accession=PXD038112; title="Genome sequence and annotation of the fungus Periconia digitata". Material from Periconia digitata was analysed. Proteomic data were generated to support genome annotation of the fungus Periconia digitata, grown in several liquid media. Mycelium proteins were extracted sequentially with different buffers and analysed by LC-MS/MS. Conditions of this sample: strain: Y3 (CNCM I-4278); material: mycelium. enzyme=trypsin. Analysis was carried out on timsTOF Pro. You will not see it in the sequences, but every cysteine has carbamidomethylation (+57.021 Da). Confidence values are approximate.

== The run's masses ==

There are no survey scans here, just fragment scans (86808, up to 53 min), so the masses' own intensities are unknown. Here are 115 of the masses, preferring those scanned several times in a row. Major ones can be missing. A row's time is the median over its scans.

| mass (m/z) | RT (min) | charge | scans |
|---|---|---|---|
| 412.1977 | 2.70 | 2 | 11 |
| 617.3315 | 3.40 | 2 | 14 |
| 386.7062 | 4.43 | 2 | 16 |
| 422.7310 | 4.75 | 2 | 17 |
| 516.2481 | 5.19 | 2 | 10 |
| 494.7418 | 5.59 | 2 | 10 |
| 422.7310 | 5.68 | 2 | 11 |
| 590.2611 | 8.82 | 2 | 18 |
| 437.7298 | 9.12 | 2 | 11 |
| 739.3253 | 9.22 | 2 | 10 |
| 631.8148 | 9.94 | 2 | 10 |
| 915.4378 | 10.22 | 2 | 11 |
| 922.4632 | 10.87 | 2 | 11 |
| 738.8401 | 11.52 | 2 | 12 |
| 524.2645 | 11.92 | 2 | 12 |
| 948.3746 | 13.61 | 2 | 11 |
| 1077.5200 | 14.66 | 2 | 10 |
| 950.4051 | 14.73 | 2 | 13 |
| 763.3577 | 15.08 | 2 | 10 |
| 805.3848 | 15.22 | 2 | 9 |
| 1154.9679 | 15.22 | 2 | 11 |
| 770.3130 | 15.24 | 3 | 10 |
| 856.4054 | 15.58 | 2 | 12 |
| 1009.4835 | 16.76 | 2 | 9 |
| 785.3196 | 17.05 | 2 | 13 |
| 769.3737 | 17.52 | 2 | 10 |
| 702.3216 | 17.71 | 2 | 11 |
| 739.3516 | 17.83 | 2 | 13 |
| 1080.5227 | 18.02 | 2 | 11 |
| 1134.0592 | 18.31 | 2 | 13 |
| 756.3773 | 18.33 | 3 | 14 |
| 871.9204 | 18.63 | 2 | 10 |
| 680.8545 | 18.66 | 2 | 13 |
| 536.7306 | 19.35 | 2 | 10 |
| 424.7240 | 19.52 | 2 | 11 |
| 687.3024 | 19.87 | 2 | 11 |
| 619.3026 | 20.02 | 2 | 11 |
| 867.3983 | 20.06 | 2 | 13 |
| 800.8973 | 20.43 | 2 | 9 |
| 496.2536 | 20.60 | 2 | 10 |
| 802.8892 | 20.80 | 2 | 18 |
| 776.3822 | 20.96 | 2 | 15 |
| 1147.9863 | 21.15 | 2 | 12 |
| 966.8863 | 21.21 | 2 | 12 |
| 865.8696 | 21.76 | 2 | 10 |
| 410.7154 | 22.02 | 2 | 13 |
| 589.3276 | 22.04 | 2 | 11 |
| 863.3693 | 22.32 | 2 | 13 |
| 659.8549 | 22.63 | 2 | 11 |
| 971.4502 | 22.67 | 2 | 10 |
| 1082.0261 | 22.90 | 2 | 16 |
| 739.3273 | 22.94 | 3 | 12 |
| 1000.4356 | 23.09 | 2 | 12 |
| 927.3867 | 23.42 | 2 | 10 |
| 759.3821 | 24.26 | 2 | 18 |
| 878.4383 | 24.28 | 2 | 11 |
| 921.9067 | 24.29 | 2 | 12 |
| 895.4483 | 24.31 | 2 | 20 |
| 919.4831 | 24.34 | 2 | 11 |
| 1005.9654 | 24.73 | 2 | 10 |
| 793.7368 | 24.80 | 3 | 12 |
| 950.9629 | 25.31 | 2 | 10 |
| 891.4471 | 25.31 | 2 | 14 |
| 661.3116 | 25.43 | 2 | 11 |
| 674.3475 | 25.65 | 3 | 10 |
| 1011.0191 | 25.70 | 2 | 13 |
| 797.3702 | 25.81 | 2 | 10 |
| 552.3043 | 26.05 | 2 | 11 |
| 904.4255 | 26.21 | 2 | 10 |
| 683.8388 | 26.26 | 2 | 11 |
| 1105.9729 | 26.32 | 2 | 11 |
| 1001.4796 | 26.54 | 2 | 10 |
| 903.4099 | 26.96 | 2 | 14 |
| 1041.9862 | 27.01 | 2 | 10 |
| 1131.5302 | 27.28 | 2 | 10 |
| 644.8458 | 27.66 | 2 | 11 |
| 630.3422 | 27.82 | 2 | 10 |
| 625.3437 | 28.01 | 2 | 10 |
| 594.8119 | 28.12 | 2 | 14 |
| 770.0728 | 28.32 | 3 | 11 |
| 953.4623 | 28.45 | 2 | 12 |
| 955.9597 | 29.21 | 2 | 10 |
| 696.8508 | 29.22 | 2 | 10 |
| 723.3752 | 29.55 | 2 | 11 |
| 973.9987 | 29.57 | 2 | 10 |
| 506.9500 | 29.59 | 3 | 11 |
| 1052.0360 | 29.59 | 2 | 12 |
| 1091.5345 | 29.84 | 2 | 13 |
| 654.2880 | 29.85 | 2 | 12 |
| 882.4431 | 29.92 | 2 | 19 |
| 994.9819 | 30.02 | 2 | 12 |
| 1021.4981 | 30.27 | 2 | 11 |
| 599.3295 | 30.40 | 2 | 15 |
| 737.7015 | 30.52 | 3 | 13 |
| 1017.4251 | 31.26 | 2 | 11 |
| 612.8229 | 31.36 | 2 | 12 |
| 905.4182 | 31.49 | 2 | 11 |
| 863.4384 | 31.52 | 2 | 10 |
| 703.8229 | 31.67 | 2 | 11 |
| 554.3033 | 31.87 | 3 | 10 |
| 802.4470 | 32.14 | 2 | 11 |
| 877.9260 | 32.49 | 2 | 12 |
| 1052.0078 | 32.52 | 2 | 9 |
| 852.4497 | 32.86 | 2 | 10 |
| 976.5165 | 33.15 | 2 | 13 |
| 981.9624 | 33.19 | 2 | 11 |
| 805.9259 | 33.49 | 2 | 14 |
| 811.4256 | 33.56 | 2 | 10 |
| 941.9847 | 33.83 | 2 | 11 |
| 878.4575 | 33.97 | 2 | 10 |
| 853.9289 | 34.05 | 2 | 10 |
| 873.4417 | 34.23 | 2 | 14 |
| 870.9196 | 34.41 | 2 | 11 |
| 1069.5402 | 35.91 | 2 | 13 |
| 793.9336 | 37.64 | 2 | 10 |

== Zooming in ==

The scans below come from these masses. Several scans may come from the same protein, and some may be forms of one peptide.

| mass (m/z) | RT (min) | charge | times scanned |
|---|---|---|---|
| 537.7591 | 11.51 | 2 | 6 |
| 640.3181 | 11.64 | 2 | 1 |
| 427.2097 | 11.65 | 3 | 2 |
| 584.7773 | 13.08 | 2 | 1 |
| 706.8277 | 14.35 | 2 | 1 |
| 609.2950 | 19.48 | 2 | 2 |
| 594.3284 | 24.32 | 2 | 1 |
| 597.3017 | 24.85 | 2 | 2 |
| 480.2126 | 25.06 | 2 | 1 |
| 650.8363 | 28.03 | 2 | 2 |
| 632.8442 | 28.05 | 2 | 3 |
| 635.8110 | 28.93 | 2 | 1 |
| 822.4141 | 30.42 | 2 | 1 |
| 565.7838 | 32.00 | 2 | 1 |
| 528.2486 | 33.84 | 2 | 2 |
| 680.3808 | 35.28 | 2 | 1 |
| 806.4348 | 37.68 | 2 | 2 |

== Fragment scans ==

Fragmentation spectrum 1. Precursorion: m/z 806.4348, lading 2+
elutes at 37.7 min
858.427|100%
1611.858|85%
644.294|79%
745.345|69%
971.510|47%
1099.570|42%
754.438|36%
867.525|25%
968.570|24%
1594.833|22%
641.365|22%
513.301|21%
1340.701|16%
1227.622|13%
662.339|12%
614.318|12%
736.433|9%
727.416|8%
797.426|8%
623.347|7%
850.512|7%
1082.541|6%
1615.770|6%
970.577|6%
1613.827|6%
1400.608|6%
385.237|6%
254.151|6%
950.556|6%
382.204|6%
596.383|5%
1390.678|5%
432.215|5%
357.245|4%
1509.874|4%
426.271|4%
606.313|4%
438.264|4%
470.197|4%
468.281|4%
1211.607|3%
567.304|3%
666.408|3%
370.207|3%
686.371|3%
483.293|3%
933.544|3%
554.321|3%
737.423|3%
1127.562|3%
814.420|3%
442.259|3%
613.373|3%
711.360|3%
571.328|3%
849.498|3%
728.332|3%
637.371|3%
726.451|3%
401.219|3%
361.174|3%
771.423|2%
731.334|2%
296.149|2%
Peptide call: ASILQQILTPDAADR
Conf.: 99%
Fragment assignments:
y8+ 858.43
precursor+ 1611.86
y6+ 644.29
y7+ 745.35
y9+ 971.51
y10+ 1099.57
b7+ 754.44
b8+ 867.53
b9+ 968.57
b6+ 641.37
b5+ 513.30
y12+ 1340.70
y11+ 1227.62
y12-NH3++ 662.34
y11++ 614.32
b7-H2O+ 736.43
precursor-H2O++ 797.43
b6-H2O+ 623.35
b8-NH3+ 850.51
y10-NH3+ 1082.54
b4+ 385.24
b3-H2O+ 254.15
b9-H2O+ 950.56
y4+ 432.22
a4+ 357.25
int(LQQ) 370.21
int(ILQQ) 483.29
b7-NH3+ 737.42
a7+ 726.45
y3+ 361.17

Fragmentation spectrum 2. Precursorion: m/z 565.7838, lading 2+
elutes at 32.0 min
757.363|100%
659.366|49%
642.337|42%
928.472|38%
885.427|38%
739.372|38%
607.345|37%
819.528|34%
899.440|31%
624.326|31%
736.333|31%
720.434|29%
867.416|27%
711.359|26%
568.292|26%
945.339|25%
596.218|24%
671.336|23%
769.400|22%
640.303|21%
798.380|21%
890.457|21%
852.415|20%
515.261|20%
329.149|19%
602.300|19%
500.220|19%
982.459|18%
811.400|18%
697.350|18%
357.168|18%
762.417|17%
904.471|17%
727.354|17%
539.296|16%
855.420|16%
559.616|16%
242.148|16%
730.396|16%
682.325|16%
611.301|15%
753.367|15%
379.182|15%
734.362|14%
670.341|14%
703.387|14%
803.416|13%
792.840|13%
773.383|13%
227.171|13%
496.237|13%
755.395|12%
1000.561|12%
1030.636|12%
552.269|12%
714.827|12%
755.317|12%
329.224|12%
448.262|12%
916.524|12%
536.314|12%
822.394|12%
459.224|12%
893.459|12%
Peptide call: no reliable match

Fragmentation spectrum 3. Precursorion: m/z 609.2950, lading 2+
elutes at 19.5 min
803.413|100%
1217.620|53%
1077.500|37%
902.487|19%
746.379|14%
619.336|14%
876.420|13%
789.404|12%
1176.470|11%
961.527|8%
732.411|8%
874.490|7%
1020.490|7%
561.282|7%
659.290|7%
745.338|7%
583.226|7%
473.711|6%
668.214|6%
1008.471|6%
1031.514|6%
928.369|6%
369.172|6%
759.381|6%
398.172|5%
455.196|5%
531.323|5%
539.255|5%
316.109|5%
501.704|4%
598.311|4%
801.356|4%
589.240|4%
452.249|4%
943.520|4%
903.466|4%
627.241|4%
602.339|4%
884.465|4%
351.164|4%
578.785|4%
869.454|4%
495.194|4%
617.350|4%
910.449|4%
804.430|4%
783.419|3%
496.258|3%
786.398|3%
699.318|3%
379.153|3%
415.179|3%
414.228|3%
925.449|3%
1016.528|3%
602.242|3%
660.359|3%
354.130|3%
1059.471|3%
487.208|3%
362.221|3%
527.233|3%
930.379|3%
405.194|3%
Peptide call: EGEVGELVEEK
Conf.: 99%
Fragment assignments:
y7+ 803.41
y8+ 902.49
y6+ 746.38
b6-H2O+ 583.23
y9+ 1031.51
b3+ 316.11
y8-H2O+ 884.47
y5+ 617.35
y7-NH3+ 786.40
b4+ 415.18
y3+ 405.19
Another precursor seems to contribute: DAASAAISATAAAK [z=2] - b6+ 487.21, y7+ 619.34, y10+ 874.49, y11+ 961.53

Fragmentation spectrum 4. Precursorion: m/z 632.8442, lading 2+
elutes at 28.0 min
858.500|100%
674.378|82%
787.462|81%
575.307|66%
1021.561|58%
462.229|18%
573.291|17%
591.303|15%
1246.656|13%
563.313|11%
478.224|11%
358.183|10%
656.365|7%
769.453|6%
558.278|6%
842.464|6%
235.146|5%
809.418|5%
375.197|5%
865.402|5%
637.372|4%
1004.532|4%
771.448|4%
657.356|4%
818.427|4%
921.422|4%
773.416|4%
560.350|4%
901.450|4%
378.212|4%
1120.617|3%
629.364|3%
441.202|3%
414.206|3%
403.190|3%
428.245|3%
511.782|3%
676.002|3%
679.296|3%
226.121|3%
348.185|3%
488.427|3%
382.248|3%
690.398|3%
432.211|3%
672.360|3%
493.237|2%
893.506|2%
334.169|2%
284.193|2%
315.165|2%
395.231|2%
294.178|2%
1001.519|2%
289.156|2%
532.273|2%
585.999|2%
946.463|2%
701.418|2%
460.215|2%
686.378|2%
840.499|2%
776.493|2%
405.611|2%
Peptide call: GSVYAIVLSNGGK
Conf.: 99%
Fragment assignments:
y9+ 858.50
y7+ 674.38
y8+ 787.46
y6+ 575.31
y10+ 1021.56
y5+ 462.23
b6-H2O+ 573.29
b6+ 591.30
a6+ 563.31
b5+ 478.22
y7-H2O+ 656.37
y8-H2O+ 769.45
y6-NH3+ 558.28
y4+ 375.20
b10+ 1004.53
y7-NH3+ 657.36
y11+ 1120.62
b3-H2O+ 226.12
b7-H2O+ 672.36
int(AIV) 284.19
int(LSN) 315.17
b5-H2O+ 460.22
y9-H2O+ 840.50

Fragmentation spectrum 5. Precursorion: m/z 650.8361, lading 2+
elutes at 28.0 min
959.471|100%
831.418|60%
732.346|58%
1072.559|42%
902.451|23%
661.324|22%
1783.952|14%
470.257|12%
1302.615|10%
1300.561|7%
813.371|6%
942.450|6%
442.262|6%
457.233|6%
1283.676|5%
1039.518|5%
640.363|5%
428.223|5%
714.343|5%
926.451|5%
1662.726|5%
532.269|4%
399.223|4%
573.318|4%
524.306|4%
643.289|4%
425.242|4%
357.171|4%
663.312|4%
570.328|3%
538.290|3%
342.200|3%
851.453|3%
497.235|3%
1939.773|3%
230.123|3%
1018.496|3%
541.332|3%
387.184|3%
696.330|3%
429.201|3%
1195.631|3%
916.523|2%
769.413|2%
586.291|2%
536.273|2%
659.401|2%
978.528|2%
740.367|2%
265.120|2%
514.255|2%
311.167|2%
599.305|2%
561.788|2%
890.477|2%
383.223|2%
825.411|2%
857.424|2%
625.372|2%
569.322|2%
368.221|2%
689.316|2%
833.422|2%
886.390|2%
Peptide call: DLLGAVAEQQEK
Conf.: 99%
Fragment assignments:
y9+ 959.47
y7+ 831.42
y6+ 732.35
y10+ 1072.56
y8+ 902.45
b5+ 470.26
y9-NH3+ 942.45
a5+ 442.26
b7+ 640.36
y6-H2O+ 714.34
y4+ 532.27
b4+ 399.22
b3+ 342.20
a6+ 541.33
y3-NH3+ 387.18
b8+ 769.41
y4-H2O+ 514.26
b6+ 569.32

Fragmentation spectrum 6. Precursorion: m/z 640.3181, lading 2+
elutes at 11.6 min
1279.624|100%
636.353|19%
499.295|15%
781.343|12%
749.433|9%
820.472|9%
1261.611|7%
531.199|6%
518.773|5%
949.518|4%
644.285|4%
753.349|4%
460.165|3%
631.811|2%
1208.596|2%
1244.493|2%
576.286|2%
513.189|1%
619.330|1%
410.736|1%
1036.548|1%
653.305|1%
Peptide call: AGDSEAIHPNLR
Conf.: 99%
Fragment assignments:
precursor+ 1279.62
y5+ 636.35
y4+ 499.30
b8+ 781.34
y6+ 749.43
y7+ 820.47
b6+ 531.20
y9++ 518.77
y8+ 949.52
b7+ 644.29
a8+ 753.35
b5+ 460.17
precursor-NH3++ 631.81
y11+ 1208.60
y10++ 576.29
b6-H2O+ 513.19
y5-NH3+ 619.33
y7++ 410.74
y9+ 1036.55

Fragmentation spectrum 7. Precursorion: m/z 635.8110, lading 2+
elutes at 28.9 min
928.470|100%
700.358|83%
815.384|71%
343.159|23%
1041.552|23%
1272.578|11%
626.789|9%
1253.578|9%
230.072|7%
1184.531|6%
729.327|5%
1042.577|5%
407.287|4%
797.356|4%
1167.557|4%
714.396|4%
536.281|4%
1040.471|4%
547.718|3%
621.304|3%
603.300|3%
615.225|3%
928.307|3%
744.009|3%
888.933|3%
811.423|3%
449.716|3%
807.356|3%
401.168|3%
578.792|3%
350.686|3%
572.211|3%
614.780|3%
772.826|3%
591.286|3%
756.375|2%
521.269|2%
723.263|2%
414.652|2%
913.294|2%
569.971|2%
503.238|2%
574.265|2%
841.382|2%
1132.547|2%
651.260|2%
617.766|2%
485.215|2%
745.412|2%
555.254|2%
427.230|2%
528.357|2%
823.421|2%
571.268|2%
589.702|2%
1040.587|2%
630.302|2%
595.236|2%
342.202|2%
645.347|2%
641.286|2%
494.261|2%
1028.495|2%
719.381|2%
Peptide call: NDIIDPEALDR
Conf.: 99%
Fragment assignments:
y8+ 928.47
y6+ 700.36
y7+ 815.38
b3+ 343.16
y9+ 1041.55
b7+ 797.36
y5+ 603.30
y10++ 578.79
y6++ 350.69
b5+ 571.27
int(DII) 342.20

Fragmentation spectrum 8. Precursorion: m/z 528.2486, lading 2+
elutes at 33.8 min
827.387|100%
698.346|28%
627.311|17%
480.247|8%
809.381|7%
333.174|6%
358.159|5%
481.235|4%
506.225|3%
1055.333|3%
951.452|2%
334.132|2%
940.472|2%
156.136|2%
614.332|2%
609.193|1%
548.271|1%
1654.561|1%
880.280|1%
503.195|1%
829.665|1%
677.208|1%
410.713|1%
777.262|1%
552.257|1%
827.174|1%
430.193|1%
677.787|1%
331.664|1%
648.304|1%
Peptide call: DIEAFFADK
Conf.: 99%
Fragment assignments:
y7+ 827.39
y6+ 698.35
y5+ 627.31
y4+ 480.25
y7-H2O+ 809.38
y3+ 333.17
b3+ 358.16
y8+ 940.47

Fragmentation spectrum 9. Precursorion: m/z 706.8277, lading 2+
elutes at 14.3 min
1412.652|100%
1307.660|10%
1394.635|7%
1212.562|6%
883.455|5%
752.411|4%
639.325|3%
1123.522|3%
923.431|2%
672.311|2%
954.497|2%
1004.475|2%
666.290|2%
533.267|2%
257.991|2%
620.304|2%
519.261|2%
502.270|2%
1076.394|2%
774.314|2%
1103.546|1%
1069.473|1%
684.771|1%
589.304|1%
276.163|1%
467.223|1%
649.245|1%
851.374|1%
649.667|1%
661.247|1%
Peptide call: AEEEAMLHNVGGR
Conf.: 90%
Fragment assignments:
precursor+ 1412.65
y11+ 1212.56
y8+ 883.46
y7+ 752.41
y6+ 639.33
y9+ 954.50
y10-H2O++ 533.27
y5+ 502.27
b7+ 774.31
b6+ 661.25

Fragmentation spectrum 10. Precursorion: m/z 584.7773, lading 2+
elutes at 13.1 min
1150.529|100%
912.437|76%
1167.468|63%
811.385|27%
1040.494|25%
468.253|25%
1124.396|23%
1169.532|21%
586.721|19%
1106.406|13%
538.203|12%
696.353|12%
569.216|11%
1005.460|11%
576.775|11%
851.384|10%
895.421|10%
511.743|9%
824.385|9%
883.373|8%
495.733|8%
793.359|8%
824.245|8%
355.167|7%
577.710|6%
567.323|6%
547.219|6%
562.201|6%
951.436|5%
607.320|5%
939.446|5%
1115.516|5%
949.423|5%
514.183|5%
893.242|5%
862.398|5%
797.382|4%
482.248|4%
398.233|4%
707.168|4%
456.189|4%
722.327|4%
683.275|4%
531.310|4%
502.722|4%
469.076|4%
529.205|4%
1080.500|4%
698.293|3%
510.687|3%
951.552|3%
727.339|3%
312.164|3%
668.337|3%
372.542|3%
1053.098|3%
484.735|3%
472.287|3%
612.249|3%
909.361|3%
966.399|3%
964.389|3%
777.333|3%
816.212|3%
Peptide call: AGQTDEVLHQA
Conf.: 99%
Fragment assignments:
y8+ 912.44
y7+ 811.39
y9+ 1040.49
y4+ 468.25
y6+ 696.35
y8-NH3+ 895.42
y9-H2O++ 511.74
y3+ 355.17
y5+ 567.32
b9+ 951.44
b8-NH3+ 797.38
y10-NH3+ 1080.50

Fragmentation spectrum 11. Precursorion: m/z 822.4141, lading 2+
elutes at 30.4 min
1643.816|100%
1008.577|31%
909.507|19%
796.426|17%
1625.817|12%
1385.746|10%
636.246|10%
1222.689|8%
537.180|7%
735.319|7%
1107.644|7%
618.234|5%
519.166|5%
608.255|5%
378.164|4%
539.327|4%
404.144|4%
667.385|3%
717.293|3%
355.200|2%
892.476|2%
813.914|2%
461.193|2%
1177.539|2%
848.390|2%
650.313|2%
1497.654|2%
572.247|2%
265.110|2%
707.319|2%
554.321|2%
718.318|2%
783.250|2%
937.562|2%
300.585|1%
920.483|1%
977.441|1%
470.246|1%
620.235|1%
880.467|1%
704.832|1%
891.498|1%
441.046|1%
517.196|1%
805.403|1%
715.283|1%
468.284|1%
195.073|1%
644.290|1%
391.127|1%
Peptide call: EEYDVVLEQAIHAK
Conf.: 99%
Fragment assignments:
precursor+ 1643.82
y9+ 1008.58
y8+ 909.51
y7+ 796.43
y12+ 1385.75
b5+ 636.25
b4+ 537.18
b6+ 735.32
y10+ 1107.64
b5-H2O+ 618.23
b4-H2O+ 519.17
a5+ 608.26
int(YDV) 378.16
y5+ 539.33
b3-H2O+ 404.14
y6+ 667.39
y8-NH3+ 892.48
b7+ 848.39
a6+ 707.32
y10++ 554.32
b8+ 977.44
b12-H2O++ 704.83
y8-H2O+ 891.50
y4+ 468.28

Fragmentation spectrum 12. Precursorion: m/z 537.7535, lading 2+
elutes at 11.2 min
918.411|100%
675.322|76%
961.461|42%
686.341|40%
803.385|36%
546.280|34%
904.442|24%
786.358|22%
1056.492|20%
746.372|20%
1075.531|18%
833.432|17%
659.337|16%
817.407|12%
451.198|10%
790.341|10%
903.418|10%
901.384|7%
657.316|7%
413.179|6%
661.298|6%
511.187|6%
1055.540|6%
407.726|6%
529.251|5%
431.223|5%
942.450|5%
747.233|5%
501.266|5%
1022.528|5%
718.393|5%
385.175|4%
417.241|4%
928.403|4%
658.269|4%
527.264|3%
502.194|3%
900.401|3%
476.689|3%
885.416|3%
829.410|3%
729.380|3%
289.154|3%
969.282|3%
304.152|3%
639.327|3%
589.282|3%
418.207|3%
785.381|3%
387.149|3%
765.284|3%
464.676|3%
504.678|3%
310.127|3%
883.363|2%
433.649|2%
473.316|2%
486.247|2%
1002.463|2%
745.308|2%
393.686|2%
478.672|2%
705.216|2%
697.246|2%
Peptide call: GVDQEEIER
Conf.: 95%
Fragment assignments:
y7+ 918.41
y5+ 675.32
y6+ 803.39
y4+ 546.28
y6-NH3+ 786.36
y7-NH3++ 451.20
y7-NH3+ 901.38
y5-H2O+ 657.32
precursor-NH3++ 529.25
y3+ 417.24
b6+ 658.27
b8+ 900.40
y6-H2O+ 785.38
int(QEE) 387.15
b8-NH3+ 883.36
y6-NH3++ 393.69
Another precursor seems to contribute: TALECAPDAK [z=2] - y5+ 501.27, y6+ 661.30, y7+ 790.34, y8+ 903.42

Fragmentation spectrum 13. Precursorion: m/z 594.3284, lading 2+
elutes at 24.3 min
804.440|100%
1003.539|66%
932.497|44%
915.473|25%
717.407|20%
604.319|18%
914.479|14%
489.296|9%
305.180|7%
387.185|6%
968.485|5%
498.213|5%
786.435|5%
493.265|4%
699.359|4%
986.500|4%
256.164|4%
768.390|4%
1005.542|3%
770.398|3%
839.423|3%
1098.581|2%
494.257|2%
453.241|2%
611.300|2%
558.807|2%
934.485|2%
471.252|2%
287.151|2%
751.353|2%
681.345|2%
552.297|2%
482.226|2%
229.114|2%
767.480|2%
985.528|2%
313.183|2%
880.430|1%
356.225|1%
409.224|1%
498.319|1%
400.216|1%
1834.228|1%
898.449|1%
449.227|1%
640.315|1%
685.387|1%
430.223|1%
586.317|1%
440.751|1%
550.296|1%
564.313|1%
Peptide call: ALAQSLDAISAK
Conf.: 99%
Fragment assignments:
y8+ 804.44
y10+ 1003.54
y9+ 932.50
y9-NH3+ 915.47
y7+ 717.41
y6+ 604.32
y9-H2O+ 914.48
y5+ 489.30
y3+ 305.18
int(SLDA) 387.19
y8-H2O+ 786.44
y10-H2O++ 493.27
b7+ 699.36
y10-NH3+ 986.50
b3+ 256.16
b8+ 770.40
b5-H2O+ 453.24
y11++ 558.81
b5+ 471.25
b7-H2O+ 681.35
int(LD) 229.11
y10-H2O+ 985.53
int(LAQ) 313.18
int(LAQS) 400.22
y6-H2O+ 586.32
y11-NH3++ 550.30

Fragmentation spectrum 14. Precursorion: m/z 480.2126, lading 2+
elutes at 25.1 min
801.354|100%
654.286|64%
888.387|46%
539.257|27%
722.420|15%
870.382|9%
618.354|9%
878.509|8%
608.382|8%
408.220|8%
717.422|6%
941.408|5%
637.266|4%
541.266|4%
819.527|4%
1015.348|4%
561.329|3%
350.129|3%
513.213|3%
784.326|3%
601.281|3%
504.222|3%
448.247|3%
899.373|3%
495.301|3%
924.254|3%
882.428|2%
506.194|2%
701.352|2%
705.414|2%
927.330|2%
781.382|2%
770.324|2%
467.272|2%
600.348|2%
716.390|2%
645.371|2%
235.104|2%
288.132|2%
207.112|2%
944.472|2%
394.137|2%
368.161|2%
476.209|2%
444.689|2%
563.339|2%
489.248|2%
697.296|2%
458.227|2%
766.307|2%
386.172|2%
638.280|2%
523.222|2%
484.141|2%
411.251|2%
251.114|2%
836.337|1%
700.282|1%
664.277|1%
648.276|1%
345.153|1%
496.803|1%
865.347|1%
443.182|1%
Peptide call: ASFDMFNK
Conf.: 99%
Fragment assignments:
y6+ 801.35
y5+ 654.29
y7+ 888.39
y4+ 539.26
y7-H2O+ 870.38
y3+ 408.22
y5-NH3+ 637.27
int(SFD) 350.13
y6-NH3+ 784.33
int(SF) 235.10
b3-H2O+ 288.13
int(SF-CO) 207.11
int(FDM) 394.14

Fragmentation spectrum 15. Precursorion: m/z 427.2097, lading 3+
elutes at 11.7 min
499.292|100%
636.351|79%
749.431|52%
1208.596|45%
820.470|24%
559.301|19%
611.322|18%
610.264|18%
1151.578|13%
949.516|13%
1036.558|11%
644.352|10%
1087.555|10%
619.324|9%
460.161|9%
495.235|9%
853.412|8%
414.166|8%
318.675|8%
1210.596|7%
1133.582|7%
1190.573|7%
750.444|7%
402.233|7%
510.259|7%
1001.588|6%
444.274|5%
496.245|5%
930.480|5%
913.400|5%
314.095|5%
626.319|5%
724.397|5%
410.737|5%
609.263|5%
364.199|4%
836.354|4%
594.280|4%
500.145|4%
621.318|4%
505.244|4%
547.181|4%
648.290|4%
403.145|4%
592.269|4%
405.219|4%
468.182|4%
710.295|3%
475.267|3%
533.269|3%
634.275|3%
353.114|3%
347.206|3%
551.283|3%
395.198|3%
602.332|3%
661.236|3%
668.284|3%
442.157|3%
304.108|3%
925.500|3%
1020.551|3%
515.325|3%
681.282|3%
Same neutral mass as scan 6, at another charge and at about the same time. Recurring here: that scan's y4+, y5+, y6+, y7+, y7++, y8+, y9+ and y11+.
Peptide call: AGDSEAIHPNLR
Conf.: 99%
Fragment assignments:
y4+ 499.29
y5+ 636.35
y6+ 749.43
y11+ 1208.60
y7+ 820.47
y10+ 1151.58
y8+ 949.52
y9+ 1036.56
y5-NH3+ 619.32
b5+ 460.16
y5++ 318.68
y10-H2O+ 1133.58
y11-H2O+ 1190.57
y7-NH3++ 402.23
y9-NH3++ 510.26
y7++ 410.74
int(DSEA) 403.15
y8++ 475.27
b5-H2O+ 442.16

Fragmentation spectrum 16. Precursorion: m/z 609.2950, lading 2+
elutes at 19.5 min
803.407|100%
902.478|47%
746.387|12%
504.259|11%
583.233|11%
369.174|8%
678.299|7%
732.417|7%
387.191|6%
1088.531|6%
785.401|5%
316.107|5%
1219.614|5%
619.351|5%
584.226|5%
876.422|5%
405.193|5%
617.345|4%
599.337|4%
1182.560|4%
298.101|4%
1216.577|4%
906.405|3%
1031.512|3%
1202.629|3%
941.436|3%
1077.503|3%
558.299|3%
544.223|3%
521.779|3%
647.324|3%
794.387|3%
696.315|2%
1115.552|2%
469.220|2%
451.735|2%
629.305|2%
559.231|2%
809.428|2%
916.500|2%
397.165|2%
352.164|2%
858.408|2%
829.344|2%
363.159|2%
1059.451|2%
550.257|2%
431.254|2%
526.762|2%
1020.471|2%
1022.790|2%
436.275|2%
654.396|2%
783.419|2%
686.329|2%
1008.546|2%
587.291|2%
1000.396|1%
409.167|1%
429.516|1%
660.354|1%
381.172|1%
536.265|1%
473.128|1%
Same precursor as scan 3 and at about the same time. Shared peaks include scan 3's b3+, y3+, y5+, y6+, y7+, y8+ and y9+.
Peptide call: EGEVGELVEEK
Conf.: 99%
Fragment assignments:
y7+ 803.41
y8+ 902.48
y6+ 746.39
y4+ 504.26
b6-H2O+ 583.23
y10+ 1088.53
y7-H2O+ 785.40
b3+ 316.11
y3+ 405.19
y5+ 617.35
y5-H2O+ 599.34
b3-H2O+ 298.10
y9+ 1031.51
b7-H2O+ 696.32
y8++ 451.74
b4-H2O+ 397.17
y10-NH3++ 536.27

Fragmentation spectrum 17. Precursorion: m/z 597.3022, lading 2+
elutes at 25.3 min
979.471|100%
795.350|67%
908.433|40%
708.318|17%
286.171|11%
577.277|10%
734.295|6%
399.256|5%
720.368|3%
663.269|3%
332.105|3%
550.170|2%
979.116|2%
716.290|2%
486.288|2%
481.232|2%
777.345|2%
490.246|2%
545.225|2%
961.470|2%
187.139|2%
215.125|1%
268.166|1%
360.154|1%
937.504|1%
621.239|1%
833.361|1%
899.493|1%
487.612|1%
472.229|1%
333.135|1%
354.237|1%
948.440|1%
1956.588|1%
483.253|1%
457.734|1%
Peptide call: TLALSMSEDVK
Conf.: 99%
Fragment assignments:
y9+ 979.47
y7+ 795.35
y8+ 908.43
y6+ 708.32
b3+ 286.17
y5+ 577.28
b4+ 399.26
int(SED) 332.11
b5+ 486.29
y9-H2O++ 481.23
y7-H2O+ 777.35
y4+ 490.25
y9-H2O+ 961.47
b3-H2O+ 268.17

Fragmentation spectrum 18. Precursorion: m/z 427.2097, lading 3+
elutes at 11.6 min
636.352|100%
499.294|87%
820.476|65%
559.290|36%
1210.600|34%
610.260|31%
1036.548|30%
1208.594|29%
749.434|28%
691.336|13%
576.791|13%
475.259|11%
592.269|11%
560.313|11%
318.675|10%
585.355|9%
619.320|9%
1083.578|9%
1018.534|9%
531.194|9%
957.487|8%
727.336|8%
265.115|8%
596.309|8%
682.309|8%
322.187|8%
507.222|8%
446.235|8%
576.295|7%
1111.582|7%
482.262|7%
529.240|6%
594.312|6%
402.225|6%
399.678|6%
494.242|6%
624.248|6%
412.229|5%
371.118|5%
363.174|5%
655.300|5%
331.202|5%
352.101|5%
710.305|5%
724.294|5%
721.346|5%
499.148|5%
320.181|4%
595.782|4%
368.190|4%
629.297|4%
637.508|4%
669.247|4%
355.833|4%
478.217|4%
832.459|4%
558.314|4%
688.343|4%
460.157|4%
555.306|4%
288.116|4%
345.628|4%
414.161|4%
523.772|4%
The same precursor as scan 15 and at about the same time. Recurring here: that scan's y4+, y5+, y5++, y6+, y7+, y8++, y9+ and y11+.
Peptide call: AGDSEAIHPNLR
Conf.: 99%
Fragment assignments:
y5+ 636.35
y4+ 499.29
y7+ 820.48
y9+ 1036.55
y11+ 1208.59
y6+ 749.43
y8++ 475.26
y5++ 318.68
y5-NH3+ 619.32
y9-H2O+ 1018.53
b6+ 531.19
int(AIH) 322.19
y10++ 576.30
y4-NH3+ 482.26
y7-NH3++ 402.23
b5+ 460.16
int(SEA) 288.12

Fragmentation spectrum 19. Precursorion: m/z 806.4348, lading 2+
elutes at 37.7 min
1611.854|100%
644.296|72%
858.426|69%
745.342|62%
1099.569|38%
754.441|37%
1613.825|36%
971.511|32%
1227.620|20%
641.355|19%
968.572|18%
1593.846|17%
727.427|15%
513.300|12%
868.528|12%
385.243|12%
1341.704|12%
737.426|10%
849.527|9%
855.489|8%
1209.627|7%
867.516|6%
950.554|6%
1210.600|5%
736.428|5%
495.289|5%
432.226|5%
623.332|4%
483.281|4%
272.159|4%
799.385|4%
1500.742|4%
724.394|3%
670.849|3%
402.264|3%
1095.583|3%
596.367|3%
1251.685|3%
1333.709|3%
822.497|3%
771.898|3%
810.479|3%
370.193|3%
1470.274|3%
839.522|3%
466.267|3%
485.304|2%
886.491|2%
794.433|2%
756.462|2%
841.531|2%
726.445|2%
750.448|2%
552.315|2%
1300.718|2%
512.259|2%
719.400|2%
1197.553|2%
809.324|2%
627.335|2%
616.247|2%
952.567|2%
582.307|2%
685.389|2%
The same precursor as scan 1 and at about the same time. Shared peaks include scan 1's b8+, b9+, y6+, y7+, y8+, y9+, y10+ and y11+.
Peptide call: ASILQQILTPDAADR
Conf.: 99%
Fragment assignments:
precursor+ 1611.85
y6+ 644.30
y8+ 858.43
y7+ 745.34
y10+ 1099.57
b7+ 754.44
y9+ 971.51
y11+ 1227.62
b6+ 641.36
b9+ 968.57
b5+ 513.30
b4+ 385.24
b8+ 867.52
b9-H2O+ 950.55
y11-NH3+ 1210.60
b7-H2O+ 736.43
b5-H2O+ 495.29
b3+ 272.16
b12+ 1251.69
a5+ 485.30
a7+ 726.45

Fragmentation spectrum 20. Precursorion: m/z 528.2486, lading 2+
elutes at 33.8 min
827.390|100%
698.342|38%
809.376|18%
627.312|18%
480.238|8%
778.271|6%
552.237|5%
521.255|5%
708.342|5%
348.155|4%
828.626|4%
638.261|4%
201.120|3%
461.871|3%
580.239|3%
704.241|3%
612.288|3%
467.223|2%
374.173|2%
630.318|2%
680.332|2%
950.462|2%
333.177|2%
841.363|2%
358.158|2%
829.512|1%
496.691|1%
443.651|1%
The same precursor as scan 8 and at about the same time. Shared peaks include that scan's b3+, y3+, y4+, y5+, y6+ and y7+.
Peptide call: DIEAFFADK
Conf.: 99%
Fragment assignments:
y7+ 827.39
y6+ 698.34
y7-H2O+ 809.38
y5+ 627.31
y4+ 480.24
int(EAF) 348.16
a2+ 201.12
y6-H2O+ 680.33
y3+ 333.18
b3+ 358.16

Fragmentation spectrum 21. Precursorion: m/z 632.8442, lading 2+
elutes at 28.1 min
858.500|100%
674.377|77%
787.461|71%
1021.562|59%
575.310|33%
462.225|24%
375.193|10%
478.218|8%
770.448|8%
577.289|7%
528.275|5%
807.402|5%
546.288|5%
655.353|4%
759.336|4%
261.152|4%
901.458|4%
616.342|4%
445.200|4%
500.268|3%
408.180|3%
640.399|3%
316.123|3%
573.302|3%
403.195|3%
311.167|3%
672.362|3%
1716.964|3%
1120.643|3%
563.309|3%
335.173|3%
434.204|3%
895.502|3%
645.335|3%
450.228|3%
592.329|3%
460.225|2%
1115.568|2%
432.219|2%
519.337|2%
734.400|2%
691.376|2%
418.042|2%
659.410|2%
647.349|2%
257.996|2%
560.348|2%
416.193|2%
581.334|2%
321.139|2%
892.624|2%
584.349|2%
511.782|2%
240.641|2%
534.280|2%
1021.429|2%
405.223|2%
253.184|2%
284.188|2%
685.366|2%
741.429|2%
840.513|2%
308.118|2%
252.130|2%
The same precursor as scan 4 and at about the same time. Recurring here: scan 4's b5+, y4+, y5+, y6+, y7+, y8+, y9+ and y10+.
Peptide call: GSVYAIVLSNGGK
Conf.: 99%
Fragment assignments:
y9+ 858.50
y7+ 674.38
y8+ 787.46
y10+ 1021.56
y6+ 575.31
y5+ 462.23
y4+ 375.19
b5+ 478.22
y8-NH3+ 770.45
y3+ 261.15
y5-NH3+ 445.20
int(SNGG) 316.12
b6-H2O+ 573.30
b7-H2O+ 672.36
y11+ 1120.64
a5+ 450.23
b5-H2O+ 460.23

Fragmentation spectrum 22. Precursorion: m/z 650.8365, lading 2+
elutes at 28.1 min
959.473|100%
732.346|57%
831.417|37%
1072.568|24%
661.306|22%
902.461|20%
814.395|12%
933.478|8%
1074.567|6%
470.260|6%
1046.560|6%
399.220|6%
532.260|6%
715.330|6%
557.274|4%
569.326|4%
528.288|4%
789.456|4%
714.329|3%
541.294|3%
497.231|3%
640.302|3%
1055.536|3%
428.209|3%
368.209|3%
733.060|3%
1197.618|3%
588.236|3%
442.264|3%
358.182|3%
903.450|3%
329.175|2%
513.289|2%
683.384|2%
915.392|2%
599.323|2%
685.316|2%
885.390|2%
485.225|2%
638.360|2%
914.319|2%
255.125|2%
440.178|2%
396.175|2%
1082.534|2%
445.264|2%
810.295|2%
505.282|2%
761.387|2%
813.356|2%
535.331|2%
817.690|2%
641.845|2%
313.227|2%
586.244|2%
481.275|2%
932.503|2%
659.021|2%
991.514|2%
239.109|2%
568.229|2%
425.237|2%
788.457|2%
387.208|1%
The same precursor as scan 5 and at about the same time. Shared peaks include scan 5's b5+, b6+, y4+, y6+, y7+, y8+, y9+ and y10+.
Peptide call: DLLGAVAEQQEK
Conf.: 99%
Fragment assignments:
y9+ 959.47
y6+ 732.35
y7+ 831.42
y10+ 1072.57
y5+ 661.31
y8+ 902.46
y7-NH3+ 814.40
b5+ 470.26
b4+ 399.22
y4+ 532.26
y6-NH3+ 715.33
b6+ 569.33
y6-H2O+ 714.33
y10-NH3+ 1055.54
int(VAEQ) 428.21
a5+ 442.26
precursor-H2O++ 641.85

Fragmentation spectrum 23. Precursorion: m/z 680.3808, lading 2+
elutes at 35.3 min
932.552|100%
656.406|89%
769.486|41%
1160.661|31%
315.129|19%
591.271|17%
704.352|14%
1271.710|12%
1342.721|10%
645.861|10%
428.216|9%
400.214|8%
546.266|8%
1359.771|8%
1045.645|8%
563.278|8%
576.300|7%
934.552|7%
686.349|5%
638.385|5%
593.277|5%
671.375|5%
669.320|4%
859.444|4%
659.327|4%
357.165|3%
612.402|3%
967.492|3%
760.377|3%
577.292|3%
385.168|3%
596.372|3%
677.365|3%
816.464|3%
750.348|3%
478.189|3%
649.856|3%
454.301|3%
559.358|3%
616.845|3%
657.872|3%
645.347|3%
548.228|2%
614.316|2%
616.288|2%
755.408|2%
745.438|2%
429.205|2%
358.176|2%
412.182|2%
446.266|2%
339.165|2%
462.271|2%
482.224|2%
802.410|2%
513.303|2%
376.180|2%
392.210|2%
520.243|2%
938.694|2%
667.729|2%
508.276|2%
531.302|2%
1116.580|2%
Peptide call: AQDIYLPISALR
Conf.: 99%
Fragment assignments:
y8+ 932.55
y6+ 656.41
y7+ 769.49
y10+ 1160.66
b3+ 315.13
b5+ 591.27
b6+ 704.35
y11-NH3+ 1271.71
b4+ 428.22
a4+ 400.21
y9+ 1045.65
a5+ 563.28
b6-H2O+ 686.35
precursor-H2O++ 671.38
y5+ 559.36
y4+ 446.27

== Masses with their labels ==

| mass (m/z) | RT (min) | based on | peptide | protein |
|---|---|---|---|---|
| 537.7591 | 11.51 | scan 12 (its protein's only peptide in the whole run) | GVDQEEIER | Peroxisomal membrane protein PEX14 (A0A9W4U395) (rests on one peptide) |
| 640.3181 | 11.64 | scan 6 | AGDSEAIHPNLR | Aminopeptidase (A0A9W4USV9) |
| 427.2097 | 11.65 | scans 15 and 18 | AGDSEAIHPNLR | Aminopeptidase (A0A9W4USV9) |
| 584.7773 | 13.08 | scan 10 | AGQTDEVLHQA | Transcription initiation factor TFIID subunit 4 (A0A9W4UHS1) |
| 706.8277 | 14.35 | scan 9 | AEEEAMLHNVGGR | Transcription initiation factor TFIID subunit 4 (A0A9W4UHS1) |
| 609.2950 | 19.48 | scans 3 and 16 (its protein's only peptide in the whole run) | EGEVGELVEEK | Conserved oligomeric Golgi complex subunit 2 (A0A9W4U5S8) (rests on one peptide) |
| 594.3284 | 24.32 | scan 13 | ALAQSLDAISAK | Aminopeptidase (A0A9W4USV9) |
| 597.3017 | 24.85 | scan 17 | TLALSMSEDVK | Aminopeptidase (A0A9W4USV9) |
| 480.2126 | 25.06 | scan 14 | ASFDMFNK | Aminopeptidase (A0A9W4USV9) |
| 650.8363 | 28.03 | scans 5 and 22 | DLLGAVAEQQEK | DNA-binding TFAR19-related protein (A0A9W4XWC5) |
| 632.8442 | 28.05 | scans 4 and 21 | GSVYAIVLSNGGK | Aminopeptidase (A0A9W4USV9) |
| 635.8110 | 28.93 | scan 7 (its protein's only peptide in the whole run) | NDIIDPEALDR | PH domain-containing protein (A0A9W4U2W7) (rests on one peptide) |
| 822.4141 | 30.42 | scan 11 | EEYDVVLEQAIHAK | Aminopeptidase (A0A9W4USV9) |
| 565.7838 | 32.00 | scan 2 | unknown | - |
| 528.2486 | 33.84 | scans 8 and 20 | DIEAFFADK | Aminopeptidase (A0A9W4USV9) |
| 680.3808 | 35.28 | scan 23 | AQDIYLPISALR | Aminopeptidase (A0A9W4USV9) |
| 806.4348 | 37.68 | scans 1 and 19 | ASILQQILTPDAADR | DNA-binding TFAR19-related protein (A0A9W4XWC5) |

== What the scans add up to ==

- Scans 1, 5, 19 and 22: 2 peptides of DNA-binding TFAR19-related protein (PDIGIT_LOCUS8867, A0A9W4XWC5). These scans cover residues 47-61 and 100-111 of its 139 residues.
- Scans 4, 6, 8, 11, 13, 14, 15, 17, 18, 20, 21 and 23: 8 peptides of Aminopeptidase (PDIGIT_LOCUS14916, A0A9W4USV9). These scans cover residues 796-803, 806-844, 868-890, 940-948 and 956-967 of its 988 residues.
- Scans 9 and 10: 2 peptides of Transcription initiation factor TFIID subunit 4 (PDIGIT_LOCUS9535, A0A9W4UHS1). These scans cover residues 168-180 and 493-503 of its 626 residues.